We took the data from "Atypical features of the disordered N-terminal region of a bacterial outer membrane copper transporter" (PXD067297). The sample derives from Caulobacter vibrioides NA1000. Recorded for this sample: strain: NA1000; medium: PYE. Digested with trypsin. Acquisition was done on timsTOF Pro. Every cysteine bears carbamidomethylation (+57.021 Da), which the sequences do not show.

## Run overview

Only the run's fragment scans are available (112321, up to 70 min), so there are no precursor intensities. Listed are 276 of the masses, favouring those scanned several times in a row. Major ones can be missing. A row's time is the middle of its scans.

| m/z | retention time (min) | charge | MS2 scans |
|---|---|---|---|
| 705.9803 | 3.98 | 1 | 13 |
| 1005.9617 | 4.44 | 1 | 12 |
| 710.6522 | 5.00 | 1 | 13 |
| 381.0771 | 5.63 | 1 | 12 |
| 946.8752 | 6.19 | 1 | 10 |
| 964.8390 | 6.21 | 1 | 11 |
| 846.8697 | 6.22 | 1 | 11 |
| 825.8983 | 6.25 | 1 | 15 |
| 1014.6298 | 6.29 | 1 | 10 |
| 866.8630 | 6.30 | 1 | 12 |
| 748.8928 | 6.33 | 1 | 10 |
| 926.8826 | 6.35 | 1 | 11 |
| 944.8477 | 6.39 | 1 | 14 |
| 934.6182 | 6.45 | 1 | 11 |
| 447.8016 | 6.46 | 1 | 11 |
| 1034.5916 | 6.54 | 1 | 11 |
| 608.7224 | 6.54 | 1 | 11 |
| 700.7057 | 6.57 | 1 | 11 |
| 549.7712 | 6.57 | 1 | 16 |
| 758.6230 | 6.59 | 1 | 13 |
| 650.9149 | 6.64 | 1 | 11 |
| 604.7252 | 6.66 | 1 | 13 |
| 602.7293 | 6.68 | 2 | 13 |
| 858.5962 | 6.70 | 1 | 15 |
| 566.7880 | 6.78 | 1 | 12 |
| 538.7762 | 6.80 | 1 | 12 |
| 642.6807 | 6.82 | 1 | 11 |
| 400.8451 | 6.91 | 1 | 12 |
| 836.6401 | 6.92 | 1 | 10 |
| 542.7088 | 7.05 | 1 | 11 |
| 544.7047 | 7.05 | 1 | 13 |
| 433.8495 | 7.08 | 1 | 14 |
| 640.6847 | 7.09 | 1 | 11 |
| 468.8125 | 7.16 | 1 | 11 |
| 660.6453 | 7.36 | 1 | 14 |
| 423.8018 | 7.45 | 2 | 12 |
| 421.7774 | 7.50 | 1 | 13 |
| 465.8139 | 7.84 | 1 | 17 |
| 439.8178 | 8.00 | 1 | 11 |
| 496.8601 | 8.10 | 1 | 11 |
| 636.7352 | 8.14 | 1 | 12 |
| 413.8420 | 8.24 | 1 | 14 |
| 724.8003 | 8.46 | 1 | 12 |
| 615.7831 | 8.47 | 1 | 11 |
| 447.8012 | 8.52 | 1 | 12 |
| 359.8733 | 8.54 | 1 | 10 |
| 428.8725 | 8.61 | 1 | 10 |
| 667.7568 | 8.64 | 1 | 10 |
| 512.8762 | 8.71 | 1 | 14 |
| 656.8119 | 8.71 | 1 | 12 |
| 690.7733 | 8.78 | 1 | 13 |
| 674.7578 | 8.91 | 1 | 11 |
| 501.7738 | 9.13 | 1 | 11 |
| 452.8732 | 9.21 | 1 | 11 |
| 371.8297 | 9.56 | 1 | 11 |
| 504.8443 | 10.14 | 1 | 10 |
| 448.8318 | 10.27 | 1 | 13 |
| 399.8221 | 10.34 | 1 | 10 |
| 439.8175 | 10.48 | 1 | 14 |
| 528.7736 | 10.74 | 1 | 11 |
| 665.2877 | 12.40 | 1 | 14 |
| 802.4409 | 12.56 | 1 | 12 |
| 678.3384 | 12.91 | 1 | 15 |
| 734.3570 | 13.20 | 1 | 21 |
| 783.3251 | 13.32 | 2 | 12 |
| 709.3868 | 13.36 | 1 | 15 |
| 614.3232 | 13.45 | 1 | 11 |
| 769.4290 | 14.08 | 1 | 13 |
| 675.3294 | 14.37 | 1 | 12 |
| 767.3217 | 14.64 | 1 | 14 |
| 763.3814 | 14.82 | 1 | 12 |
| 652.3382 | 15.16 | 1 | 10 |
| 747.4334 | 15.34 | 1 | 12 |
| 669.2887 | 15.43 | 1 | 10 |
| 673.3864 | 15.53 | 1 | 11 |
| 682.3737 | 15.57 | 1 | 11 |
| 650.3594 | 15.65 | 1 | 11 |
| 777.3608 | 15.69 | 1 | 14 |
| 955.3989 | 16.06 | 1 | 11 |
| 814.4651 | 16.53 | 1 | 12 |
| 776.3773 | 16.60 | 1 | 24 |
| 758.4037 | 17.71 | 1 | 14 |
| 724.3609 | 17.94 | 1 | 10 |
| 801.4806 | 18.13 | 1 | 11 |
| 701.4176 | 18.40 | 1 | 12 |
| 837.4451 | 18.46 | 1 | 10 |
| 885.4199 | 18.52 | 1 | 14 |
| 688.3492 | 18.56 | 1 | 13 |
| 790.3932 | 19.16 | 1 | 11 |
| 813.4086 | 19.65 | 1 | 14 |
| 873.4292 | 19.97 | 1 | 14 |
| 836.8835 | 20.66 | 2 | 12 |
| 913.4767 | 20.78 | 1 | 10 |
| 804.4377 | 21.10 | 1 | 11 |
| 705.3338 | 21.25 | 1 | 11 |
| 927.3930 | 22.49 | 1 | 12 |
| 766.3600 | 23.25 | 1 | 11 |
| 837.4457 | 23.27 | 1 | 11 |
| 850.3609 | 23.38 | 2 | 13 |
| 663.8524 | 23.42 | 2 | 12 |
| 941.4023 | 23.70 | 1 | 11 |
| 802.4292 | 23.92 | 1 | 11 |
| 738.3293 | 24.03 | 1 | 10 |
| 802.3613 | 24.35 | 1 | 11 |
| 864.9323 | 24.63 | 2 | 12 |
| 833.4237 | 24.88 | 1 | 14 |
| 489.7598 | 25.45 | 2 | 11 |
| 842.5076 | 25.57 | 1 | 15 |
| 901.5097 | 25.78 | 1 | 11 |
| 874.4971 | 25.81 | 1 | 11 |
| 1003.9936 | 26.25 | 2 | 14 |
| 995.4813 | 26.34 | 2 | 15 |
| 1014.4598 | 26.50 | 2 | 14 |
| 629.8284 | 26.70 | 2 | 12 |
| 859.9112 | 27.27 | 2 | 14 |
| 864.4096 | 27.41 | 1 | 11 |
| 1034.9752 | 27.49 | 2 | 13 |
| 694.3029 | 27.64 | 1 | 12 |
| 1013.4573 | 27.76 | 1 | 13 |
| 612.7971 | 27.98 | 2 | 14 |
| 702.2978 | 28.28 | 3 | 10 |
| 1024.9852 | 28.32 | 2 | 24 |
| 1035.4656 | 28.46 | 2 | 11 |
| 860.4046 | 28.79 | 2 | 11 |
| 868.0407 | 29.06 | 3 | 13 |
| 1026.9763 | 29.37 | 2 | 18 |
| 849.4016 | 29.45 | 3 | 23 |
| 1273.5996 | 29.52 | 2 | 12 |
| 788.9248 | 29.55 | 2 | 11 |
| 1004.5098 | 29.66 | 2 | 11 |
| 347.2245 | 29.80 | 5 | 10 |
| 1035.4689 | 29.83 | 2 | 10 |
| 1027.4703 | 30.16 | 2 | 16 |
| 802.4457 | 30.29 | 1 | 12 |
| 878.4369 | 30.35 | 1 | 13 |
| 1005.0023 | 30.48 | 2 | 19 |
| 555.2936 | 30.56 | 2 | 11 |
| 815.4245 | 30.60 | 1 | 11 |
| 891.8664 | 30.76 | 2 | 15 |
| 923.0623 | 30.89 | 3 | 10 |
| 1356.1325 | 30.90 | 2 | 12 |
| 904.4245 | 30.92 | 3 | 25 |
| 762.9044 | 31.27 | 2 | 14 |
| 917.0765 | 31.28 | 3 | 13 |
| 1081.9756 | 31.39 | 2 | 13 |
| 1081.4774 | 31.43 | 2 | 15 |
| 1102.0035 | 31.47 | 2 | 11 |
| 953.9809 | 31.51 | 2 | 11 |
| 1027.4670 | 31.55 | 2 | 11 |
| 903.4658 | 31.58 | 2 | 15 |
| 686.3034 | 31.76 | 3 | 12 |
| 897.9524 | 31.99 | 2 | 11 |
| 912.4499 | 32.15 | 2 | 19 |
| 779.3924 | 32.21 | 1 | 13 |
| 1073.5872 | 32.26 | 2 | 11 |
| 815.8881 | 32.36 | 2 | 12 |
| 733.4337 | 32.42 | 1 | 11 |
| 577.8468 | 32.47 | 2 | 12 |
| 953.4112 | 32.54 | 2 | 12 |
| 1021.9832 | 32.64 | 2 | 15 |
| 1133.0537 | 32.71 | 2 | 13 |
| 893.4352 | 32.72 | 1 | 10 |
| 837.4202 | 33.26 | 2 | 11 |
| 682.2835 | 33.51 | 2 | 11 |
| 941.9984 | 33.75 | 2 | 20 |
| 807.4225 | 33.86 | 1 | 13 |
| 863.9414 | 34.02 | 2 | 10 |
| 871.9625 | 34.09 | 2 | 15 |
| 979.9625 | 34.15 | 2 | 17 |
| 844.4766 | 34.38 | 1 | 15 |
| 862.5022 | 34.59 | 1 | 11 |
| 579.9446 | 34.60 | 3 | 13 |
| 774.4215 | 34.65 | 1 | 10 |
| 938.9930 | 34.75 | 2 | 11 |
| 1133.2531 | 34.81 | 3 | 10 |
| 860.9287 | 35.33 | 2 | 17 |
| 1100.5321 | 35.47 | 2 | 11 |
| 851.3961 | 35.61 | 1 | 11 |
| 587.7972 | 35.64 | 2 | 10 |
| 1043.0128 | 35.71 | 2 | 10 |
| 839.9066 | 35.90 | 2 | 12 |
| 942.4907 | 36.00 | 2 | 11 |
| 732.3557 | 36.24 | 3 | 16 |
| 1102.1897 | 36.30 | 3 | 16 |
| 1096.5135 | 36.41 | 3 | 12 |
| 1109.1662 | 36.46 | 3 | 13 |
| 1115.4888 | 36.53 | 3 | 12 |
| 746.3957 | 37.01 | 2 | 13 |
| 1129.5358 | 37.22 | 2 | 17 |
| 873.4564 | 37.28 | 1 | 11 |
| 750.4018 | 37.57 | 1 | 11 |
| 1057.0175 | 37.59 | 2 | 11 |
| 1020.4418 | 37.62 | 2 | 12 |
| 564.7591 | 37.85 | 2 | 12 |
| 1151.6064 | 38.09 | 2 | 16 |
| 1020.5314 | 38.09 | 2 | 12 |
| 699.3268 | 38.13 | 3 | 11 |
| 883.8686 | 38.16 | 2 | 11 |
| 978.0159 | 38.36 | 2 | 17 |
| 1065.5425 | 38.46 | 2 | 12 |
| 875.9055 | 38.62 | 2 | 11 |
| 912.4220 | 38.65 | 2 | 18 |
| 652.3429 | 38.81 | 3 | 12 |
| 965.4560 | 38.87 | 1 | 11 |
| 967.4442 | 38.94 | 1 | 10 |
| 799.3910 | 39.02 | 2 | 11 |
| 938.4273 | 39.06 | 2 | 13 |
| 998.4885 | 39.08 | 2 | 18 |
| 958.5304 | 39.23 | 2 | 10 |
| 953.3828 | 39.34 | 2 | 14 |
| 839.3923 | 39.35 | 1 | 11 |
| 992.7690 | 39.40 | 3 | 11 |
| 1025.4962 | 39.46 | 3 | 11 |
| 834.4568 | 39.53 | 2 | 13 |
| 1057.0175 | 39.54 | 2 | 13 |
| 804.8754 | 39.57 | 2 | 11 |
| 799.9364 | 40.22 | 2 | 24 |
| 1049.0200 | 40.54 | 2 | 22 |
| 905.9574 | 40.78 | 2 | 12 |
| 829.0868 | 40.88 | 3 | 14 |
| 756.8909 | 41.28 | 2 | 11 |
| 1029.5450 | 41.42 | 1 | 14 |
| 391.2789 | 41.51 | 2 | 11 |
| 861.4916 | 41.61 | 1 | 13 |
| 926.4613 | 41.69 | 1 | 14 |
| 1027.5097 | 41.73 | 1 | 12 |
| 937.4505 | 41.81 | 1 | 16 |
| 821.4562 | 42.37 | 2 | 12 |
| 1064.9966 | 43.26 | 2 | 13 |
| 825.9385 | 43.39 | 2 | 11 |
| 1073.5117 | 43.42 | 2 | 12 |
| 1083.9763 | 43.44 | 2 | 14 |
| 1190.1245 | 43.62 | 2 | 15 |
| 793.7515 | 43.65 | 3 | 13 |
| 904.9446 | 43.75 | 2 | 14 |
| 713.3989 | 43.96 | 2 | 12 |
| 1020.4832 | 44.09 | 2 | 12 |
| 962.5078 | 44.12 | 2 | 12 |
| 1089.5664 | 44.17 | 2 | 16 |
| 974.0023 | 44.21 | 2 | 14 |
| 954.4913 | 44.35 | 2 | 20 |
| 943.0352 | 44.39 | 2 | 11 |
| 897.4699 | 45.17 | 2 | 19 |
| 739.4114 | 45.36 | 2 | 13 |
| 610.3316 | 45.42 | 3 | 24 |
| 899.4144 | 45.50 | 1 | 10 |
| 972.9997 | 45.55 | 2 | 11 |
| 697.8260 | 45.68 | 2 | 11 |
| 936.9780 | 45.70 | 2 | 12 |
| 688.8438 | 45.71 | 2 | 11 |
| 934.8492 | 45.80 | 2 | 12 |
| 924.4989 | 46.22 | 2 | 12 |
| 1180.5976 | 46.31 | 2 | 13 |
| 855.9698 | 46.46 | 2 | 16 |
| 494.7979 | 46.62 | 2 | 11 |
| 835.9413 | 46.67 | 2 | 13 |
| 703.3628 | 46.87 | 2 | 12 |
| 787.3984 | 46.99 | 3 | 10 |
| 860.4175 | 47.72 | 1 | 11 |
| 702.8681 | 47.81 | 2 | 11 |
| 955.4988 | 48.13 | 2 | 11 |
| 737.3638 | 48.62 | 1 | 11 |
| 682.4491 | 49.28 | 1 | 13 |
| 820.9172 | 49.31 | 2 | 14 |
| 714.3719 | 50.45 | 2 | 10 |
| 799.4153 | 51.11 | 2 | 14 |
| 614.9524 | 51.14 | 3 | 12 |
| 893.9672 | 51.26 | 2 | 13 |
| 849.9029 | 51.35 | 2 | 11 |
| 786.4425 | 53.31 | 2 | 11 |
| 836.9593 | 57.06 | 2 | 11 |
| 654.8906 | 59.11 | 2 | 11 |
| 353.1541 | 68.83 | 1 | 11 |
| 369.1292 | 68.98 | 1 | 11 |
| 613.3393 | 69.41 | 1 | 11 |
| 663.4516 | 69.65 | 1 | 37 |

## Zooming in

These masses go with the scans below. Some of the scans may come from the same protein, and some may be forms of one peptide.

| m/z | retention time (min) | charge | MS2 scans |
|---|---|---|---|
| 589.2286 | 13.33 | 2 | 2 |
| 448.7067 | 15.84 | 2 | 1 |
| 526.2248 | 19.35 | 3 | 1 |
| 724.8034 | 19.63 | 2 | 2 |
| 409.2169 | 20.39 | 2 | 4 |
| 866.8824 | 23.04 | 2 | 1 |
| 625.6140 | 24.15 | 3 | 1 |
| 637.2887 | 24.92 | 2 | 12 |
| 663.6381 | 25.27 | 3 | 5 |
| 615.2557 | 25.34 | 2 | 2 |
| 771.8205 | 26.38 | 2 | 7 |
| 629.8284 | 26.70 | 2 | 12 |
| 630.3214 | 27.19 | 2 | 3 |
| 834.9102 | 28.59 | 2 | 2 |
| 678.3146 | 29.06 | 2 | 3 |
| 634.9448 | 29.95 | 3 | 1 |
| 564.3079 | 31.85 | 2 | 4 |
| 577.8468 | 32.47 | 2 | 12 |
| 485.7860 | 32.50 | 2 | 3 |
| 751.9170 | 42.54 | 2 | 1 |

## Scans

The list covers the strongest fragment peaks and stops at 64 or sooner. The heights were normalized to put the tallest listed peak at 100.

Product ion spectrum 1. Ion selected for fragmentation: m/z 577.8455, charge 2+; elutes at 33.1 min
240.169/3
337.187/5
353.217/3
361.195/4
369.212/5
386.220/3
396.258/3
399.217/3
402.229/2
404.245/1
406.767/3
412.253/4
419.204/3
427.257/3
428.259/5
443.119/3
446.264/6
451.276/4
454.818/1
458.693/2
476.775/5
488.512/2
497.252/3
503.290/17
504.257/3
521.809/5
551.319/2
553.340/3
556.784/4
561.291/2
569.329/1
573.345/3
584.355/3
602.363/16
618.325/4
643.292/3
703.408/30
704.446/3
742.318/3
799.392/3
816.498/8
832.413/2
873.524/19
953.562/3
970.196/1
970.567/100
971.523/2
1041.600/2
Peak annotations: 503.290 y5; 602.363 y6 +V; 703.408 y7 +T; 816.498 y8 +L; 873.524 y9 +G; 970.567 y10 +P; 1041.600 y11 +A; 553.340 b6; 584.355 y6-H2O; 428.259 y9-H2O++; 476.775 y10-H2O++; 569.329 precursor-NH3++; 369.212 PGLT internal
Hits:
  IAPGLTVTGGLR (confidence 0.99)

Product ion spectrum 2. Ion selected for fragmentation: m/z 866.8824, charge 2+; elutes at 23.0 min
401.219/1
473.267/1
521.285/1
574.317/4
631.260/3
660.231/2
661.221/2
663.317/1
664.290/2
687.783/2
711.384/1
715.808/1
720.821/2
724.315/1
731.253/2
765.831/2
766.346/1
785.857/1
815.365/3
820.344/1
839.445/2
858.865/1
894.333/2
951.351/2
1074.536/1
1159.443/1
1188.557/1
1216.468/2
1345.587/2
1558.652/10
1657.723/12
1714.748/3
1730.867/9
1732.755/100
Peak annotations: 473.267 y5; 574.317 y6 +T; 711.384 y7 +H; 839.445 y9 +GA; 1188.557 y12 +DAY; 663.317 y13++ +H; 720.821 y14++ +D; 660.231 b5; 731.253 b6 +A; 894.333 b7 +Y; 951.351 b8 +G; 1159.443 b10 +AH; 715.808 b13++ +TLG; 1558.652 b14 +Q; 1657.723 b15 +V; 1732.755 precursor
Hits:
  YEDHDAYGAHTLGQVG (confidence 0.99)

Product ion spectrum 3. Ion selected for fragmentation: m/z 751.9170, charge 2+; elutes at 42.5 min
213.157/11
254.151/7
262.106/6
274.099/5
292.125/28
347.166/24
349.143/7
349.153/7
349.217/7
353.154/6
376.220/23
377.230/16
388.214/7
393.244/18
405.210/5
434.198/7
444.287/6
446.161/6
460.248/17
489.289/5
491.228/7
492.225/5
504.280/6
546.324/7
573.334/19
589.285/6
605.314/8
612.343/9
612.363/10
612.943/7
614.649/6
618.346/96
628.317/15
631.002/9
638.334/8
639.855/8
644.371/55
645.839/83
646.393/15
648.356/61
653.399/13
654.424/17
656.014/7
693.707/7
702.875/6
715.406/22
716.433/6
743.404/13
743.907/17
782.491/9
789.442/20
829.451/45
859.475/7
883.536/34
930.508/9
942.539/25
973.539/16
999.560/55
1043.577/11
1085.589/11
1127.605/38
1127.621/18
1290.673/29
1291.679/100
Peak annotations: 347.166 y3 +DGR; 460.248 y4 +L; 573.334 y5 +L; 644.371 y6 +A; 715.406 y7 +A; 829.451 y8 +N; 942.539 y9 +L; 999.560 y10 +G; 1127.621 y11 +Q; 1290.673 y12 +Y; 645.839 y12++; 213.157 b2 +VI; 376.220 b3 +Y; 504.280 b4 +Q; 859.475 b8; 930.508 b9 +A; 1043.577 b10 +L; 743.404 precursor-NH3++; 405.210 IYQ internal; 743.907 precursor-NH3++ iso1
Hits:
  VIYQGLNAALLDGR (confidence 0.99)

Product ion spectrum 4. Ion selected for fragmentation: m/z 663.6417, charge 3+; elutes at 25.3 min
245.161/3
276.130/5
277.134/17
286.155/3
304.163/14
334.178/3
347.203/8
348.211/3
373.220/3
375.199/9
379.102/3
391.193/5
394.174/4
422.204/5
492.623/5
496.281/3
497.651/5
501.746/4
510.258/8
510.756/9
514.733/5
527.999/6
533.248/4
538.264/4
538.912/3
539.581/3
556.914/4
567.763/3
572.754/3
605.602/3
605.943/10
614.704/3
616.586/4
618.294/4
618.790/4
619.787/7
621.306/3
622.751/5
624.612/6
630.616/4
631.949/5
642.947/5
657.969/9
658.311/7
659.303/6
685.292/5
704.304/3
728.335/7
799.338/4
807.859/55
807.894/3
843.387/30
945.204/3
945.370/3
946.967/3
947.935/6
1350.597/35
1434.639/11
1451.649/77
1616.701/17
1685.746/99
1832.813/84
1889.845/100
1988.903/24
Peak annotations: 510.258 y8++; 567.763 y9++ +D; 618.294 y10++ +T; 1350.597 y11 +D; 1451.649 y12 +T; 807.859 y13++ +Y; 1685.746 y14 +A; 843.387 y14++; 1832.813 y15 +F; 1889.845 y16 +G; 630.616 y16+++; 304.163 b3 +VGF; 375.199 b4 +A; 538.264 b5 +Y; 685.292 b12++; 501.746 y8-NH3++; 1434.639 y12-NH3; 799.338 y13-NH3++; 286.155 b3-H2O; 621.306 b6-H2O; 657.969 precursor-NH3+++; 1988.903 precursor; 510.756 y8++ iso1; 618.790 y10++ iso1
Hits:
  VGFAYTDTDRENYNPAR (confidence 0.99)

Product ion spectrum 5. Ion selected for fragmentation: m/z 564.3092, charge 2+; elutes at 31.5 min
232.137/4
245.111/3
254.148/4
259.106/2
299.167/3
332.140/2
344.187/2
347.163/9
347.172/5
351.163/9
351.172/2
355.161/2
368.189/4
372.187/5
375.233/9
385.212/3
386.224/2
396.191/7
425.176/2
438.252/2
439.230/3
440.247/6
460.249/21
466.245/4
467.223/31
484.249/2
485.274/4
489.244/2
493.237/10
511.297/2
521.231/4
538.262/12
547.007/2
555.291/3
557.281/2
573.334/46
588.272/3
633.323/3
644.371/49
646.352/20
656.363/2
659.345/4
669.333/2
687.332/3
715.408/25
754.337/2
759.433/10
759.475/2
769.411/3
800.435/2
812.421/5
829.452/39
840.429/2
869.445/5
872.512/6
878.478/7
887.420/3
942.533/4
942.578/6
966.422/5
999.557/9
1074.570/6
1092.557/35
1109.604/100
Compared with scan 3, this peptide measures about 375.22 Da lighter. Recurring here: that scan's y3, y4, y5, y6, y7, y8, y9 and y10. Shifted by that mass: that scan's b8 to 484.249 (b5 here), b9 to 555.291 (b6 here).
Peak annotations: 232.137 y2 +GR; 347.163 y3 +D; 460.249 y4 +L; 573.334 y5 +L; 644.371 y6 +A; 715.408 y7 +A; 829.452 y8 +N; 942.533 y9 +L; 999.557 y10 +G; 299.167 b3 +QGL; 484.249 b5 +NA; 555.291 b6 +A; 812.421 y8-NH3; 396.191 b4-NH3; 466.245 b5-H2O; 467.223 b5-NH3; 538.262 b6-NH3; 878.478 b9-H2O
Hits:
  QGLNAALLDGR (confidence 0.99)

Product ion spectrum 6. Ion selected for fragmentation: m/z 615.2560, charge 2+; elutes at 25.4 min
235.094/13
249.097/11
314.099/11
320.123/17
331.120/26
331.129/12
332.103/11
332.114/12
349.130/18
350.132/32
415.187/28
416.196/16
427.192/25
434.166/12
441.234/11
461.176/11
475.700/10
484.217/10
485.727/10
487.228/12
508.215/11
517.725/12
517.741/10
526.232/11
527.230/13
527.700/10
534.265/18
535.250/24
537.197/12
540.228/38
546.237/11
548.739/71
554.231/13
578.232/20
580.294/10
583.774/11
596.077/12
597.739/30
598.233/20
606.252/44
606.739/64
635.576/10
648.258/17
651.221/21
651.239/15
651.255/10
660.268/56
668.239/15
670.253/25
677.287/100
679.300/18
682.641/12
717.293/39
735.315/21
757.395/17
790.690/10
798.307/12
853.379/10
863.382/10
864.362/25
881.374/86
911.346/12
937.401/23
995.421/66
Peak annotations: 235.094 y2 +TD; 349.130 y3 +N; 415.187 b4; 677.287 b6 +FD; 881.374 b8 +GF; 995.421 b9 +N; 548.739 b10++ +T; 331.129 y3-H2O; 332.114 y3-NH3; 651.221 y6-NH3; 798.307 y7-NH3; 578.232 y10-NH3++; 660.268 b6-NH3; 717.293 b7-NH3; 863.382 b8-H2O; 864.362 b8-NH3; 540.228 b10-NH3++; 853.379 a8; 606.252 precursor-H2O++; 606.739 precursor-NH3++; 320.123 FDG internal; 434.166 DGFN internal
Hits:
  GKNDFDGFNTD (confidence 0.98)

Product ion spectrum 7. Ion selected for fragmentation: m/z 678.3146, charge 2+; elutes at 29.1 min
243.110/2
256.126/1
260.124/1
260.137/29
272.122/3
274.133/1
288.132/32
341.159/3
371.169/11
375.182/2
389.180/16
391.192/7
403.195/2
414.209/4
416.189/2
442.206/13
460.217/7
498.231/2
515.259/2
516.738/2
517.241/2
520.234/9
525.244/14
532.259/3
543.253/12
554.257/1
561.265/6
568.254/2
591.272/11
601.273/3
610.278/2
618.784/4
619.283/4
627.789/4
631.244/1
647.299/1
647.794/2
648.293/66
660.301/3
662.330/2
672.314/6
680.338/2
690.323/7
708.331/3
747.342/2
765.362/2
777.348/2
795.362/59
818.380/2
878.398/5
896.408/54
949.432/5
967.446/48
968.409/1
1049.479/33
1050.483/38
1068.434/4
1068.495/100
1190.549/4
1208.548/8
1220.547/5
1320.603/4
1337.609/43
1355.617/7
Peak annotations: 391.192 y3 +SER; 520.234 y4 +E; 591.272 y5 +A; 648.293 y6 +G; 795.362 y7 +F; 896.408 y8 +T; 967.446 y9 +A; 1068.495 y10 +T; 627.789 y11++ +W; 288.132 b2 +TW; 389.180 b3 +T; 460.217 b4 +A; 561.265 b5 +T; 708.331 b6 +F; 765.362 b7 +G; 777.348 y7-H2O; 878.398 y8-H2O; 949.432 y9-H2O; 1050.483 y10-H2O; 618.784 y11-H2O++; 371.169 b3-H2O; 442.206 b4-H2O; 543.253 b5-H2O; 690.323 b6-H2O; 747.342 b7-H2O; 818.380 b8-H2O; 260.137 a2; 680.338 a6; 1355.617 precursor; 619.283 y11-H2O++ iso1
Hits:
  TWTATFGAESER (confidence 0.99)

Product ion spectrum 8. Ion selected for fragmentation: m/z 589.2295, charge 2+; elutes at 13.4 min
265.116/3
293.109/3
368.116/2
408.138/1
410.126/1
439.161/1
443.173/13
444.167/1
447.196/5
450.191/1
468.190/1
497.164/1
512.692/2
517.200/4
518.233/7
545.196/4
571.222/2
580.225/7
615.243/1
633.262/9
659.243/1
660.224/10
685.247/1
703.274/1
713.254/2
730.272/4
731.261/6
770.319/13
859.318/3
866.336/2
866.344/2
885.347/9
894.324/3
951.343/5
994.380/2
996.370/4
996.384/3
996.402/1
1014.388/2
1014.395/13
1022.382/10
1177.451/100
Relative to scan 2, the neutral mass is about 555.31 Da lighter. The peaks in common include that scan's b5, b6, b7 and b8. Moved by the same mass, divided by the ion's charge: that scan's y12 to 633.262 (y6 here), y14++ to 443.173 (y8++ here).
Peak annotations: 447.196 y4; 518.233 y5 +A; 633.262 y6 +D; 770.319 y7 +H; 885.347 y8 +D; 443.173 y8++; 1014.388 y9 +E; 293.109 b2 +YE; 408.138 b3 +D; 545.196 b4 +H; 660.224 b5 +D; 731.261 b6 +A; 894.324 b7 +Y; 951.343 b8 +G; 1022.382 b9 +A; 615.243 y6-H2O; 996.384 y9-H2O; 713.254 b6-H2O; 265.116 a2; 517.200 a4; 994.380 a9; 580.225 precursor-H2O++; 1177.451 precursor; 368.116 DHD internal; 497.164 EDHD internal
Hits:
  YEDHDAYGAH (confidence 0.99)

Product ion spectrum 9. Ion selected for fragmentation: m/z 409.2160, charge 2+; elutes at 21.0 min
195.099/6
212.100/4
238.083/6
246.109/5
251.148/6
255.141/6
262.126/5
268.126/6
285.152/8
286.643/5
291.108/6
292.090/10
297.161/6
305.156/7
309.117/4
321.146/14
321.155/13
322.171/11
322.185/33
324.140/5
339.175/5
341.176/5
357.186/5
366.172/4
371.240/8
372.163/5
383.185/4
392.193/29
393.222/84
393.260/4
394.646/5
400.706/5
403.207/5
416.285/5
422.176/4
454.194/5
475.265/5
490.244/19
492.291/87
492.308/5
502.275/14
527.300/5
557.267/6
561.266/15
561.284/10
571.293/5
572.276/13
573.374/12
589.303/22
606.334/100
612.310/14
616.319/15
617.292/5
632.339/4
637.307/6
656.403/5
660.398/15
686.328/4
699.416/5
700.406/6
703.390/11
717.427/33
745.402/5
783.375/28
Peak annotations: 322.185 y2 +FR; 393.222 y3 +A; 492.291 y4 +V; 606.334 y5 +N; 703.390 y6 +P; 212.100 b2 +NP; 305.156 y2-NH3; 475.265 y4-NH3; 589.303 y5-NH3; 309.117 b3-NH3; 400.706 precursor-NH3++; 285.152 NVA internal
Hits:
  NPNVAFR (confidence 0.99)

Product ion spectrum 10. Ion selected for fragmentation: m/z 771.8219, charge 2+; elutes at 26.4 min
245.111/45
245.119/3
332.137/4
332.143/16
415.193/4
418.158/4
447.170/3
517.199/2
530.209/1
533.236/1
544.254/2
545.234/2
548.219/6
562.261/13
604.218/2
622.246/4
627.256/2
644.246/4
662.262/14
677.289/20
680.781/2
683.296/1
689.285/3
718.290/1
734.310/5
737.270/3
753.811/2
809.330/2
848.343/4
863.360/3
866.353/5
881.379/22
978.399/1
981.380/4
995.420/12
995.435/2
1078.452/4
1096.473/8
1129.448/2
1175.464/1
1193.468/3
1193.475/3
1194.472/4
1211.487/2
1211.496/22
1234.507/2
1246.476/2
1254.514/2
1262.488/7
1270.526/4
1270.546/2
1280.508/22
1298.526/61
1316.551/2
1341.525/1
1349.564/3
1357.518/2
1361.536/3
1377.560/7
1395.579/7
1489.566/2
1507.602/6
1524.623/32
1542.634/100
Against scan 6, the neutral mass is about 313.13 Da heavier. Recurring here: scan 6's b4, b6, b8 and b9. Shifted by that mass: scan 6's y2 to 548.219 (y5 here), y3 to 662.262 (y6 here).
Peak annotations: 245.111 y2 +PE; 332.143 y3 +S; 447.170 y4 +D; 548.219 y5 +T; 662.262 y6 +N; 809.330 y7 +F; 866.353 y8 +G; 981.380 y9 +D; 1357.518 y12 +NDF; 415.193 b4; 562.261 b5 +F; 677.289 b6 +D; 734.310 b7 +G; 881.379 b8 +F; 995.420 b9 +N; 1096.473 b10 +T; 1211.496 b11 +D; 1298.526 b12 +S; 1395.579 b13 +P; 530.209 y5-H2O; 644.246 y6-H2O; 848.343 y8-H2O; 544.254 b5-H2O; 545.234 b5-NH3; 863.360 b8-H2O; 978.399 b9-NH3; 1078.452 b10-H2O; 1193.475 b11-H2O; 1194.472 b11-NH3; 1280.508 b12-H2O; 1377.560 b13-H2O; 689.285 b13-H2O++; 1270.526 a12; 1542.634 precursor; 418.158 NTDS internal
Hits:
  GKNDFDGFNTDSPE (confidence 0.99)

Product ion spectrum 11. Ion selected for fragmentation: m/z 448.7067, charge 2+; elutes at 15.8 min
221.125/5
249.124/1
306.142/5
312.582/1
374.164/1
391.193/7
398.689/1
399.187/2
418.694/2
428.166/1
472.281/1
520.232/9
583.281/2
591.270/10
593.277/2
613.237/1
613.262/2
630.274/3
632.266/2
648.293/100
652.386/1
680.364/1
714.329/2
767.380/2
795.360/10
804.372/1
Against scan 7, this peptide measures about 459.22 Da lighter. Shared peaks include that scan's y3, y4, y5, y6 and y7. Shifted by that mass: scan 7's b7 to 306.142 (b3 here).
Peak annotations: 391.193 y3 +SER; 520.232 y4 +E; 591.270 y5 +A; 648.293 y6 +G; 795.360 y7 +F; 249.124 b2 +TF; 306.142 b3 +G; 374.164 y3-NH3; 630.274 y6-H2O; 221.125 a2
Hits:
  TFGAESER (confidence 0.99)

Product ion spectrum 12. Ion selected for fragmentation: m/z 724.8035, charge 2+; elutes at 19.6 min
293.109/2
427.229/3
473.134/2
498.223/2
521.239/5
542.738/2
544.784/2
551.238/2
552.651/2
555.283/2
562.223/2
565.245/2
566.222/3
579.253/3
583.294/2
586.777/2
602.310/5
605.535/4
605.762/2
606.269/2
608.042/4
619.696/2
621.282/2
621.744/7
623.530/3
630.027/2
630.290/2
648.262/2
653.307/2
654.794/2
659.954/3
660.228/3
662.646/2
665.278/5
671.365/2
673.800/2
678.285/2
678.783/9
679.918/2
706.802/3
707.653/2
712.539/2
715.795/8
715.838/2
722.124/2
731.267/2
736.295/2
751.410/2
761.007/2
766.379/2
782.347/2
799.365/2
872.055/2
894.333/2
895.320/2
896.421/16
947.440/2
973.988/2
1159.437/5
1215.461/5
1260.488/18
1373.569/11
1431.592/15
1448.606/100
Compared with scan 8, the neutral mass is about 271.15 Da heavier. The peaks in common include that scan's b2, b5, b6 and b7.
Peak annotations: 427.229 y4; 555.283 y6 +GA; 521.239 y10++; 293.109 b2 +YE; 660.228 b5 +DHD; 731.267 b6 +A; 894.333 b7 +Y; 1159.437 b10 +GAH; 1260.488 b11 +T; 1373.569 b12 +L; 621.744 b11-H2O++; 678.285 b12-H2O++; 715.795 precursor-H2O++; 1448.606 precursor
Hits:
  YEDHDAYGAHTLG (confidence 0.99)

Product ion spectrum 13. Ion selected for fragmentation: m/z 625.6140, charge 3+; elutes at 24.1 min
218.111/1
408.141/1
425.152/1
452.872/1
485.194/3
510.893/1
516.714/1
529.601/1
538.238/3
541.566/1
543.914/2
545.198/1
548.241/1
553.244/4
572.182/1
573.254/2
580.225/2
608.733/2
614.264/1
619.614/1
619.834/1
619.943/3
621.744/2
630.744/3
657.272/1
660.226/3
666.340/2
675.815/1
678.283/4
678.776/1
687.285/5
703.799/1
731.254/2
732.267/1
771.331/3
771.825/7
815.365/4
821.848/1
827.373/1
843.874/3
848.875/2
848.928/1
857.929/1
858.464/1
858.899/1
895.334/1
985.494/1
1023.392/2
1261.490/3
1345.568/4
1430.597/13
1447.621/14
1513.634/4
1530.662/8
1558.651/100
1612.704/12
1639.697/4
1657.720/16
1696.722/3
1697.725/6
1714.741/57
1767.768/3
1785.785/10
Compared with scan 2, the neutral mass is about 142.07 Da heavier. The peaks in common include scan 2's b5, b6, b14 and b15.
Peak annotations: 218.111 y3 +GAA; 408.141 b3 +YED; 545.198 b4 +H; 660.226 b5 +D; 731.254 b6 +A; 580.225 b10++; 630.744 b11++ +T; 687.285 b12++ +L; 1430.597 b13 +G; 1558.651 b14 +Q; 1657.720 b15 +V; 1714.741 b16 +G; 1785.785 b17 +A; 621.744 b11-H2O++; 678.283 b12-H2O++; 771.331 b14-NH3++; 1639.697 b15-H2O; 1696.722 b16-H2O; 1697.725 b16-NH3; 848.875 b16-H2O++; 1767.768 b17-H2O; 1530.662 a14; 619.614 precursor-H2O+++; 619.943 precursor-NH3+++
Hits:
  YEDHDAYGAHTLGQVGAA (confidence 0.99)

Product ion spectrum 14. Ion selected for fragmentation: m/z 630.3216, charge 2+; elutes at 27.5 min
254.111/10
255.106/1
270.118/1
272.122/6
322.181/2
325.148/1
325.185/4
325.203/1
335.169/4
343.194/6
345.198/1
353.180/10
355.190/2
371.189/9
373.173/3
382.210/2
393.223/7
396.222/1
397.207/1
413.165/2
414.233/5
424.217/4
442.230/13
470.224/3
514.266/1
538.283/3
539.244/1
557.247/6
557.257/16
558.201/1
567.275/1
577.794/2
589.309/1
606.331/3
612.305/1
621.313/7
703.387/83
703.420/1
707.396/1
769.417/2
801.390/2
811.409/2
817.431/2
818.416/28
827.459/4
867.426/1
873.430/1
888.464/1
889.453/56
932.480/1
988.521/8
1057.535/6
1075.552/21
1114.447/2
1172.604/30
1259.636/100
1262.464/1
Compared with scan 9, the neutral mass is about 442.21 Da heavier. Shared peaks include scan 9's y3, y5 and y6.
Peak annotations: 393.223 y3 +AFR; 606.331 y5 +NV; 703.387 y6 +P; 818.416 y7 +N[+0.9840]; 889.453 y8 +A; 988.521 y9 +V; 1075.552 y10 +S; 538.283 y10++; 1172.604 y11 +P; 272.122 b3 +SPS; 371.189 b4 +V; 442.230 b5 +A; 557.257 b6 +N[+0.9840]; 867.426 b9 +PNV; 589.309 y5-NH3; 801.390 y7-NH3; 1057.535 y10-H2O; 577.794 y11-H2O++; 254.111 b3-H2O; 353.180 b4-H2O; 424.217 b5-H2O; 539.244 b6-H2O; 414.233 a5; 621.313 precursor-H2O++; 1259.636 precursor; 373.173 SVAN[+0.9840] internal; 382.210 PNVA internal; 470.224 PSVAN[+0.9840] internal; 567.275 PSVAN[+0.9840]P internal
Hits:
  SPSVAN[+0.9840]PNVAFR (confidence 0.99)

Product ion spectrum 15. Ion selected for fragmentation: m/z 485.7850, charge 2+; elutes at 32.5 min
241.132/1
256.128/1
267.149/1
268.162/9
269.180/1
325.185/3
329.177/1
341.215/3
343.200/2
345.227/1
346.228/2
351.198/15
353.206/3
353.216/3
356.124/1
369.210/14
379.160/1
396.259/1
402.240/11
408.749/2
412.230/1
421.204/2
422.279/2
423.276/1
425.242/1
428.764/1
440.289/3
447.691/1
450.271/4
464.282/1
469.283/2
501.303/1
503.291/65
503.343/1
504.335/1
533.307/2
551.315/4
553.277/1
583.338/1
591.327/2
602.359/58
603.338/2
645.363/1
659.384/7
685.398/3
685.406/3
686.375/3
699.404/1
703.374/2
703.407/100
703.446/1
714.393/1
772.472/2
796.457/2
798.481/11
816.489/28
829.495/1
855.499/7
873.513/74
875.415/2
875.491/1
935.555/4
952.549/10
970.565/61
Relative to scan 1, this peptide measures about 184.12 Da lighter. Recurring here: that scan's y5, y6, y7, y8 and y9. Moved by the same mass: scan 1's b6 to 369.210 (b4 here).
Peak annotations: 345.227 y3 +GLR; 402.240 y4 +G; 503.291 y5 +T; 602.359 y6 +V; 703.407 y7 +T; 816.489 y8 +L; 408.749 y8++; 873.513 y9 +G; 268.162 b3 +PGL; 369.210 b4 +T; 796.457 b9; 685.398 y7-H2O; 686.375 y7-NH3; 343.200 y7-H2O++; 798.481 y8-H2O; 855.499 y9-H2O; 351.198 b4-H2O; 450.271 b5-H2O; 551.315 b6-H2O; 341.215 a4; 970.565 precursor; 329.177 TGGL internal
Hits:
  PGLTVTGGLR (confidence 0.99)

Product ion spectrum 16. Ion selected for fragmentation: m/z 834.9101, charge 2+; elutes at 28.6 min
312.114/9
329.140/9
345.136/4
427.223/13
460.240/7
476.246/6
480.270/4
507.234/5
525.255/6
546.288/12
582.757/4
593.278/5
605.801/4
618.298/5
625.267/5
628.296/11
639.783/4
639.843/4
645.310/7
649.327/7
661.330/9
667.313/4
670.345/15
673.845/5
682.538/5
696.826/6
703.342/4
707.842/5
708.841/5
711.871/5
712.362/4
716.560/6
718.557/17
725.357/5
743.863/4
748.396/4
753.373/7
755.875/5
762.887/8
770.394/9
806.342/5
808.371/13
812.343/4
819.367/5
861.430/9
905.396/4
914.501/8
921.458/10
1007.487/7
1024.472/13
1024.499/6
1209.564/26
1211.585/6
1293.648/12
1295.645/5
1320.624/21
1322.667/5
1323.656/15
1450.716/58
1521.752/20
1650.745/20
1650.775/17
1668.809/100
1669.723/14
Peak annotations: 460.240 y4; 645.310 y6 +GQ; 808.371 y7 +Y; 921.458 y8 +L; 755.875 y14++; 546.288 b6; 861.430 b9 +DSL; 1024.499 b10 +Y; 1209.564 b12 +GQ; 1322.667 b13 +L; 1450.716 b14 +Q; 1521.752 b15 +A; 329.140 y3-H2O; 628.296 y6-NH3; 1007.487 b10-NH3; 1668.809 precursor
Hits:
  TGKTSADSLYGQLQAE (confidence 0.99)

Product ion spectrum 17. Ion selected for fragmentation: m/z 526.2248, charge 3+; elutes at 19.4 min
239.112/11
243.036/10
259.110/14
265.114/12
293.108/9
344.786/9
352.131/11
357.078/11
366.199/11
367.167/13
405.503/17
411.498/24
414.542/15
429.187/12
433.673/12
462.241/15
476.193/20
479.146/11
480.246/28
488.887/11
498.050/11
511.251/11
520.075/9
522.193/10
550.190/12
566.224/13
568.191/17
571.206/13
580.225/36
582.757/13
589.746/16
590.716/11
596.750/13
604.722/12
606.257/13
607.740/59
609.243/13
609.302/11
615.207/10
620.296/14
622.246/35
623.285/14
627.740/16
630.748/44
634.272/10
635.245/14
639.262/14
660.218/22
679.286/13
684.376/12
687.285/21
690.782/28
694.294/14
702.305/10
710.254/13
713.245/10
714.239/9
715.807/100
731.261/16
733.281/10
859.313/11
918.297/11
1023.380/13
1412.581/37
Compared with scan 12, the neutral mass is about 128.06 Da heavier. Shared peaks include that scan's b2, b5 and b6.
Peak annotations: 293.108 b2 +YE; 660.218 b5 +DHD; 731.261 b6 +A; 580.225 b10++; 630.748 b11++ +T; 687.285 b12++ +L; 715.807 b13++ +G; 609.302 y6-NH3; 634.272 y12-NH3++; 713.245 b6-H2O; 1412.581 b13-H2O; 265.114 a2; 429.187 YGAH internal
Hits:
  YEDHDAYGAHTLGQ (confidence 0.98)

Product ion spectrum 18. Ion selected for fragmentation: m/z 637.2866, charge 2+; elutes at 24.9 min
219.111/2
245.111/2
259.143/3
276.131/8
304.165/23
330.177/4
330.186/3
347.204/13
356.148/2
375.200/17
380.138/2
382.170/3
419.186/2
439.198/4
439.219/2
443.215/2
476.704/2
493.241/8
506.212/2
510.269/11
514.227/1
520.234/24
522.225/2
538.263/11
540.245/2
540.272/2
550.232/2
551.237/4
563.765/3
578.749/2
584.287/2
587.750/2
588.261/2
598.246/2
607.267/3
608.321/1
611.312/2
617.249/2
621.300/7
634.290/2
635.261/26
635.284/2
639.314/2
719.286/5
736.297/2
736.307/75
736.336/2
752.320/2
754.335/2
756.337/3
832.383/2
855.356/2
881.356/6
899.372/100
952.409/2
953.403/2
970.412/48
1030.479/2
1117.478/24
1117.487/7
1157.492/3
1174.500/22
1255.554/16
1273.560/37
Against scan 4, this peptide measures about 715.34 Da lighter. The peaks in common include that scan's b3, b4 and b5. Moved by the same mass: scan 4's y11 to 635.261 (y5 here), y12 to 736.307 (y6 here), y15 to 1117.478 (y9 here), y16 to 1174.500 (y10 here).
Peak annotations: 419.186 y3 +DRE; 520.234 y4 +T; 635.261 y5 +D; 736.307 y6 +T; 899.372 y7 +Y; 1117.478 y9 +FA; 1174.500 y10 +G; 587.750 y10++; 304.165 b3 +VGF; 375.200 b4 +A; 538.263 b5 +Y; 639.314 b6 +T; 754.335 b7 +D; 970.412 b9 +TD; 563.765 b10++ +R; 617.249 y5-H2O; 719.286 y6-NH3; 881.356 y7-H2O; 476.704 y8-H2O++; 550.232 y9-H2O++; 578.749 y10-H2O++; 621.300 b6-H2O; 736.336 b7-H2O; 952.409 b9-H2O; 347.204 a4; 510.269 a5; 1273.560 precursor; 219.111 FA internal; 276.131 GFA internal; 439.198 GFAY internal
Hits:
  VGFAYTDTDRE (confidence 0.99)

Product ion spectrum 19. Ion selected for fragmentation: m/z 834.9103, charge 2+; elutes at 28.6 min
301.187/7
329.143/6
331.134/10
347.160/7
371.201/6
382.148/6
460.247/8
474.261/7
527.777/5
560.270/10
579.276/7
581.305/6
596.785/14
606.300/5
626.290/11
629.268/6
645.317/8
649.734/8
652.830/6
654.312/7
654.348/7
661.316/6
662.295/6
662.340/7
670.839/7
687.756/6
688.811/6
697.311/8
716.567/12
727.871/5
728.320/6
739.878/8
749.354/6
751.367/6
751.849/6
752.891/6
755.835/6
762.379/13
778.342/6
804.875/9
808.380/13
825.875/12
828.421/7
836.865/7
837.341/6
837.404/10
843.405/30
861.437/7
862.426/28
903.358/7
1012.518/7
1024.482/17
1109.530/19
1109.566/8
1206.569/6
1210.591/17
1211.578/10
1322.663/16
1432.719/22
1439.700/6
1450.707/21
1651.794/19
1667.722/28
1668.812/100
The same precursor as scan 16 and at about the same time. The peaks in common include that scan's b9, b10, b13, b14, y4, y6 and y7.
Peak annotations: 347.160 y3 +QAE; 460.247 y4 +L; 645.317 y6 +GQ; 808.380 y7 +Y; 661.316 b7; 861.437 b9 +SL; 1024.482 b10 +Y; 1322.663 b13 +GQL; 1450.707 b14 +Q; 329.143 y3-H2O; 843.405 b9-H2O; 596.785 b12-NH3++; 652.830 b13-H2O++; 1432.719 b14-H2O; 1668.812 precursor
Hits:
  TGKTSADSLYGQLQAE (confidence 0.70)

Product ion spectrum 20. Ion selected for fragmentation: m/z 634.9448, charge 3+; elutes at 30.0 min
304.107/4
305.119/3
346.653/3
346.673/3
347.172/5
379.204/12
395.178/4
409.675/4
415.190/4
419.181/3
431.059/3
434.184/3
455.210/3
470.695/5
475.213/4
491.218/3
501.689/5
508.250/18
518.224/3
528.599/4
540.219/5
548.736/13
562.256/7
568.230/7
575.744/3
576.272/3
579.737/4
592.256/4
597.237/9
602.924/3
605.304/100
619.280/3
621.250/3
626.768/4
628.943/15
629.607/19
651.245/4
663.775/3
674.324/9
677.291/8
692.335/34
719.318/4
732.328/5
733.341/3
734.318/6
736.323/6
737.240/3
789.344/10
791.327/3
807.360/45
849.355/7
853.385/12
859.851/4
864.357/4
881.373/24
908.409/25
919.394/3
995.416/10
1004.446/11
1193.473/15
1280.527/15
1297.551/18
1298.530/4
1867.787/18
Compared with scan 10, the neutral mass is about 360.18 Da heavier. The peaks in common include that scan's b4, b5, b6, b7, b8, b9 and b12. Shifted by that mass: scan 10's y2 to 605.304 (y5 here), y3 to 692.335 (y6 here), y4 to 807.360 (y7 here), y5 to 908.409 (y8 here).
Peak annotations: 379.204 y3 +FGR; 508.250 y4 +E; 605.304 y5 +P; 692.335 y6 +S; 346.673 y6++; 807.360 y7 +D; 908.409 y8 +T; 415.190 b4; 562.256 b5 +F; 677.291 b6 +D; 734.318 b7 +G; 881.373 b8 +F; 995.416 b9 +N; 548.736 b10++ +T; 1298.530 b12 +DS; 491.218 y4-NH3; 674.324 y6-H2O; 789.344 y7-H2O; 395.178 y7-H2O++; 1004.446 y9-H2O; 736.323 y13-NH3++; 864.357 b8-NH3; 540.219 b10-NH3++; 1193.473 b11-H2O; 597.237 b11-H2O++; 1280.527 b12-H2O; 853.385 a8; 628.943 precursor-H2O+++
Hits:
  GKNDFDGFNTDSPEFGR (confidence 0.99)

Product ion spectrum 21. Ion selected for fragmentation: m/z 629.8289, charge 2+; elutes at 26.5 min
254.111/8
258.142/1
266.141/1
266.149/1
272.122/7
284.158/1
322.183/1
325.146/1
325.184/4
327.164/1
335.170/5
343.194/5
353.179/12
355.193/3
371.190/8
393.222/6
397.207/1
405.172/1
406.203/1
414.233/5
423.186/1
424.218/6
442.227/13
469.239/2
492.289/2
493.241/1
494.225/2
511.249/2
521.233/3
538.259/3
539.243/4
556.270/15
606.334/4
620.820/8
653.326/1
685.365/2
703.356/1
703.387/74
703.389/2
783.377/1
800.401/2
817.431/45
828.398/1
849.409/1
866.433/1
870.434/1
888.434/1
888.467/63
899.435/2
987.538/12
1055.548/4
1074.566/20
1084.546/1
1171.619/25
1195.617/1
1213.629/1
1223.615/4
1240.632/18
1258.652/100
Against scan 14, this peptide measures about 0.99 Da lighter. Recurring here: scan 14's b3, b4, b5, y3, y5 and y6. Moved by the same mass: that scan's b6 to 556.270, b9 to 866.433, y7 to 817.431, y8 to 888.467, y9 to 987.538.
Peak annotations: 322.183 y2 +FR; 393.222 y3 +A; 492.289 y4 +V; 606.334 y5 +N; 703.389 y6 +P; 817.431 y7 +N; 888.467 y8 +A; 987.538 y9 +V; 1074.566 y10 +S; 1171.619 y11 +P; 272.122 b3 +SPS; 371.190 b4 +V; 442.227 b5 +A; 556.270 b6 +N; 653.326 b7 +P; 866.433 b9 +NV; 1084.546 b11 +AF; 800.401 y7-NH3; 254.111 b3-H2O; 353.179 b4-H2O; 424.218 b5-H2O; 538.259 b6-H2O; 539.243 b6-NH3; 849.409 b9-NH3; 343.194 a4; 414.233 a5; 620.820 precursor-H2O++; 1258.652 precursor; 258.142 SVA internal; 266.149 PSV-H2O internal; 284.158 PSV internal; 469.239 PSVAN internal
Hits:
  SPSVANPNVAFR (confidence 0.99)

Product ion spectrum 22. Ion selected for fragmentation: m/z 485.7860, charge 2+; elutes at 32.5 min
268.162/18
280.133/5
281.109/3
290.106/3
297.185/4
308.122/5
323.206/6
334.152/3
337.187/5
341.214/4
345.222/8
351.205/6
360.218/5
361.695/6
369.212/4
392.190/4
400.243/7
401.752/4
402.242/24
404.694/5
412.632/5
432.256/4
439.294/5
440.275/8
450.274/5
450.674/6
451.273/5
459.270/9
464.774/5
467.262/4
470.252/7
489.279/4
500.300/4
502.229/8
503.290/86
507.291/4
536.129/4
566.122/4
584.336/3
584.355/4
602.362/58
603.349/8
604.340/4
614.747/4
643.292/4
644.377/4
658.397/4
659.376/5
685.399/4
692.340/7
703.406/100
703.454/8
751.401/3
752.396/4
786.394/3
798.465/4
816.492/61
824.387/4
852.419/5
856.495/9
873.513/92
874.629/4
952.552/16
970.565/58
Same precursor as scan 15 and at about the same time. Shared peaks include that scan's b4, y3, y4, y5, y6, y7, y8 and y9.
Peak annotations: 345.222 y3 +GLR; 402.242 y4 +G; 503.290 y5 +T; 602.362 y6 +V; 703.406 y7 +T; 816.492 y8 +L; 873.513 y9 +G; 268.162 b3 +PGL; 369.212 b4 +T; 584.355 y6-H2O; 685.399 y7-H2O; 856.495 y9-NH3; 351.205 b4-H2O; 450.274 b5-H2O; 341.214 a4; 970.565 precursor
Hits:
  PGLTVTGGLR (confidence 0.99)

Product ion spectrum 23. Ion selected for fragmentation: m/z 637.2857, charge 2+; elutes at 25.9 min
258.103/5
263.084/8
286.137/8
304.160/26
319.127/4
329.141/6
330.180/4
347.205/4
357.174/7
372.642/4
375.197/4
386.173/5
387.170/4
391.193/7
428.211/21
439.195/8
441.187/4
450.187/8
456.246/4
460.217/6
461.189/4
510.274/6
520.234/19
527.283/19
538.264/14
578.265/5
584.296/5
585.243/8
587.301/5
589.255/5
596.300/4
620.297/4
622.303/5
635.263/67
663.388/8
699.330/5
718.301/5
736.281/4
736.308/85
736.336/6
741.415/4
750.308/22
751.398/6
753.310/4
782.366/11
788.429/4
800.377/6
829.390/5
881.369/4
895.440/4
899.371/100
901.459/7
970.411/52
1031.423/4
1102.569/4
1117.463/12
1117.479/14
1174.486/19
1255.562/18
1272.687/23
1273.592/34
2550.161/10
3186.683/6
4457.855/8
The same precursor as scan 18. Recurring here: scan 18's b5, b9, y4, y5, y6, y7, y9 and y10.
Peak annotations: 520.234 y4; 635.263 y5 +D; 736.308 y6 +T; 899.371 y7 +Y; 450.187 y7++; 1117.479 y9 +FA; 1174.486 y10 +G; 304.160 b3 +VGF; 375.197 b4 +A; 538.264 b5 +Y; 970.411 b9; 718.301 y6-H2O; 881.369 y7-H2O; 441.187 y7-H2O++; 736.336 b7-H2O; 347.205 a4; 439.195 GFAY internal
Hits:
  VGFAYTDTDRE (confidence 0.99)

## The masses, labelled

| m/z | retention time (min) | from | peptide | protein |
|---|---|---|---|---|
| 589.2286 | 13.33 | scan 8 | YEDHDAYGAH | Vitamin B12 receptor (A0A0H3C7I0) |
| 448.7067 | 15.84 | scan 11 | TFGAESER | Vitamin B12 receptor (A0A0H3C7I0) |
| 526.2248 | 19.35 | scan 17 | YEDHDAYGAHTLGQ | Vitamin B12 receptor (A0A0H3C7I0) |
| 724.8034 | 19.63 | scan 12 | YEDHDAYGAHTLG | Vitamin B12 receptor (A0A0H3C7I0) |
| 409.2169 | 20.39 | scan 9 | NPNVAFR | Vitamin B12 receptor (A0A0H3C7I0) |
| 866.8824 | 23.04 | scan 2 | YEDHDAYGAHTLGQVG | Vitamin B12 receptor (A0A0H3C7I0) |
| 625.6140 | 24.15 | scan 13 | YEDHDAYGAHTLGQVGAA | Vitamin B12 receptor (A0A0H3C7I0) |
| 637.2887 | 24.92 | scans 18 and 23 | VGFAYTDTDRE | Vitamin B12 receptor (A0A0H3C7I0) |
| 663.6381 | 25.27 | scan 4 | VGFAYTDTDRENYNPAR | Vitamin B12 receptor (A0A0H3C7I0) |
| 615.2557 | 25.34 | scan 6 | GKNDFDGFNTD | Vitamin B12 receptor (A0A0H3C7I0) |
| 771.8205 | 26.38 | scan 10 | GKNDFDGFNTDSPE | Vitamin B12 receptor (A0A0H3C7I0) |
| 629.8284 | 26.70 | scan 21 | SPSVANPNVAFR | Vitamin B12 receptor (A0A0H3C7I0) |
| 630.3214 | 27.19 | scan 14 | SPSVAN[+0.9840]PNVAFR | Vitamin B12 receptor (A0A0H3C7I0) |
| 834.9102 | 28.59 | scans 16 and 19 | TGKTSADSLYGQLQAE | Vitamin B12 receptor (A0A0H3C7I0) |
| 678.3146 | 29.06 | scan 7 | TWTATFGAESER | Vitamin B12 receptor (A0A0H3C7I0) |
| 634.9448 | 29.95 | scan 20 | GKNDFDGFNTDSPEFGR | Vitamin B12 receptor (A0A0H3C7I0) |
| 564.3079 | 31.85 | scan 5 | QGLNAALLDGR | Vitamin B12 receptor (A0A0H3C7I0) |
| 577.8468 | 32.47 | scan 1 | IAPGLTVTGGLR | Vitamin B12 receptor (A0A0H3C7I0) |
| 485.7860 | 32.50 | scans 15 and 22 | PGLTVTGGLR | Vitamin B12 receptor (A0A0H3C7I0) |
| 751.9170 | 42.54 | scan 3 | VIYQGLNAALLDGR | Vitamin B12 receptor (A0A0H3C7I0) |

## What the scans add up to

- Scans 1, 2, 3, 4, 5, 6, 7, 8, 9, 10, 11, 12, 13, 14, 15, 16, 17, 18, 20, 21, 22 and 23: 19 peptides of Vitamin B12 receptor (CCNA_01826, A0A0H3C7I0). These scans cover residues 256-272, 277-290, 295-311, 338-349 and 356-413 of its 650 residues. Scan 19 may belong here too.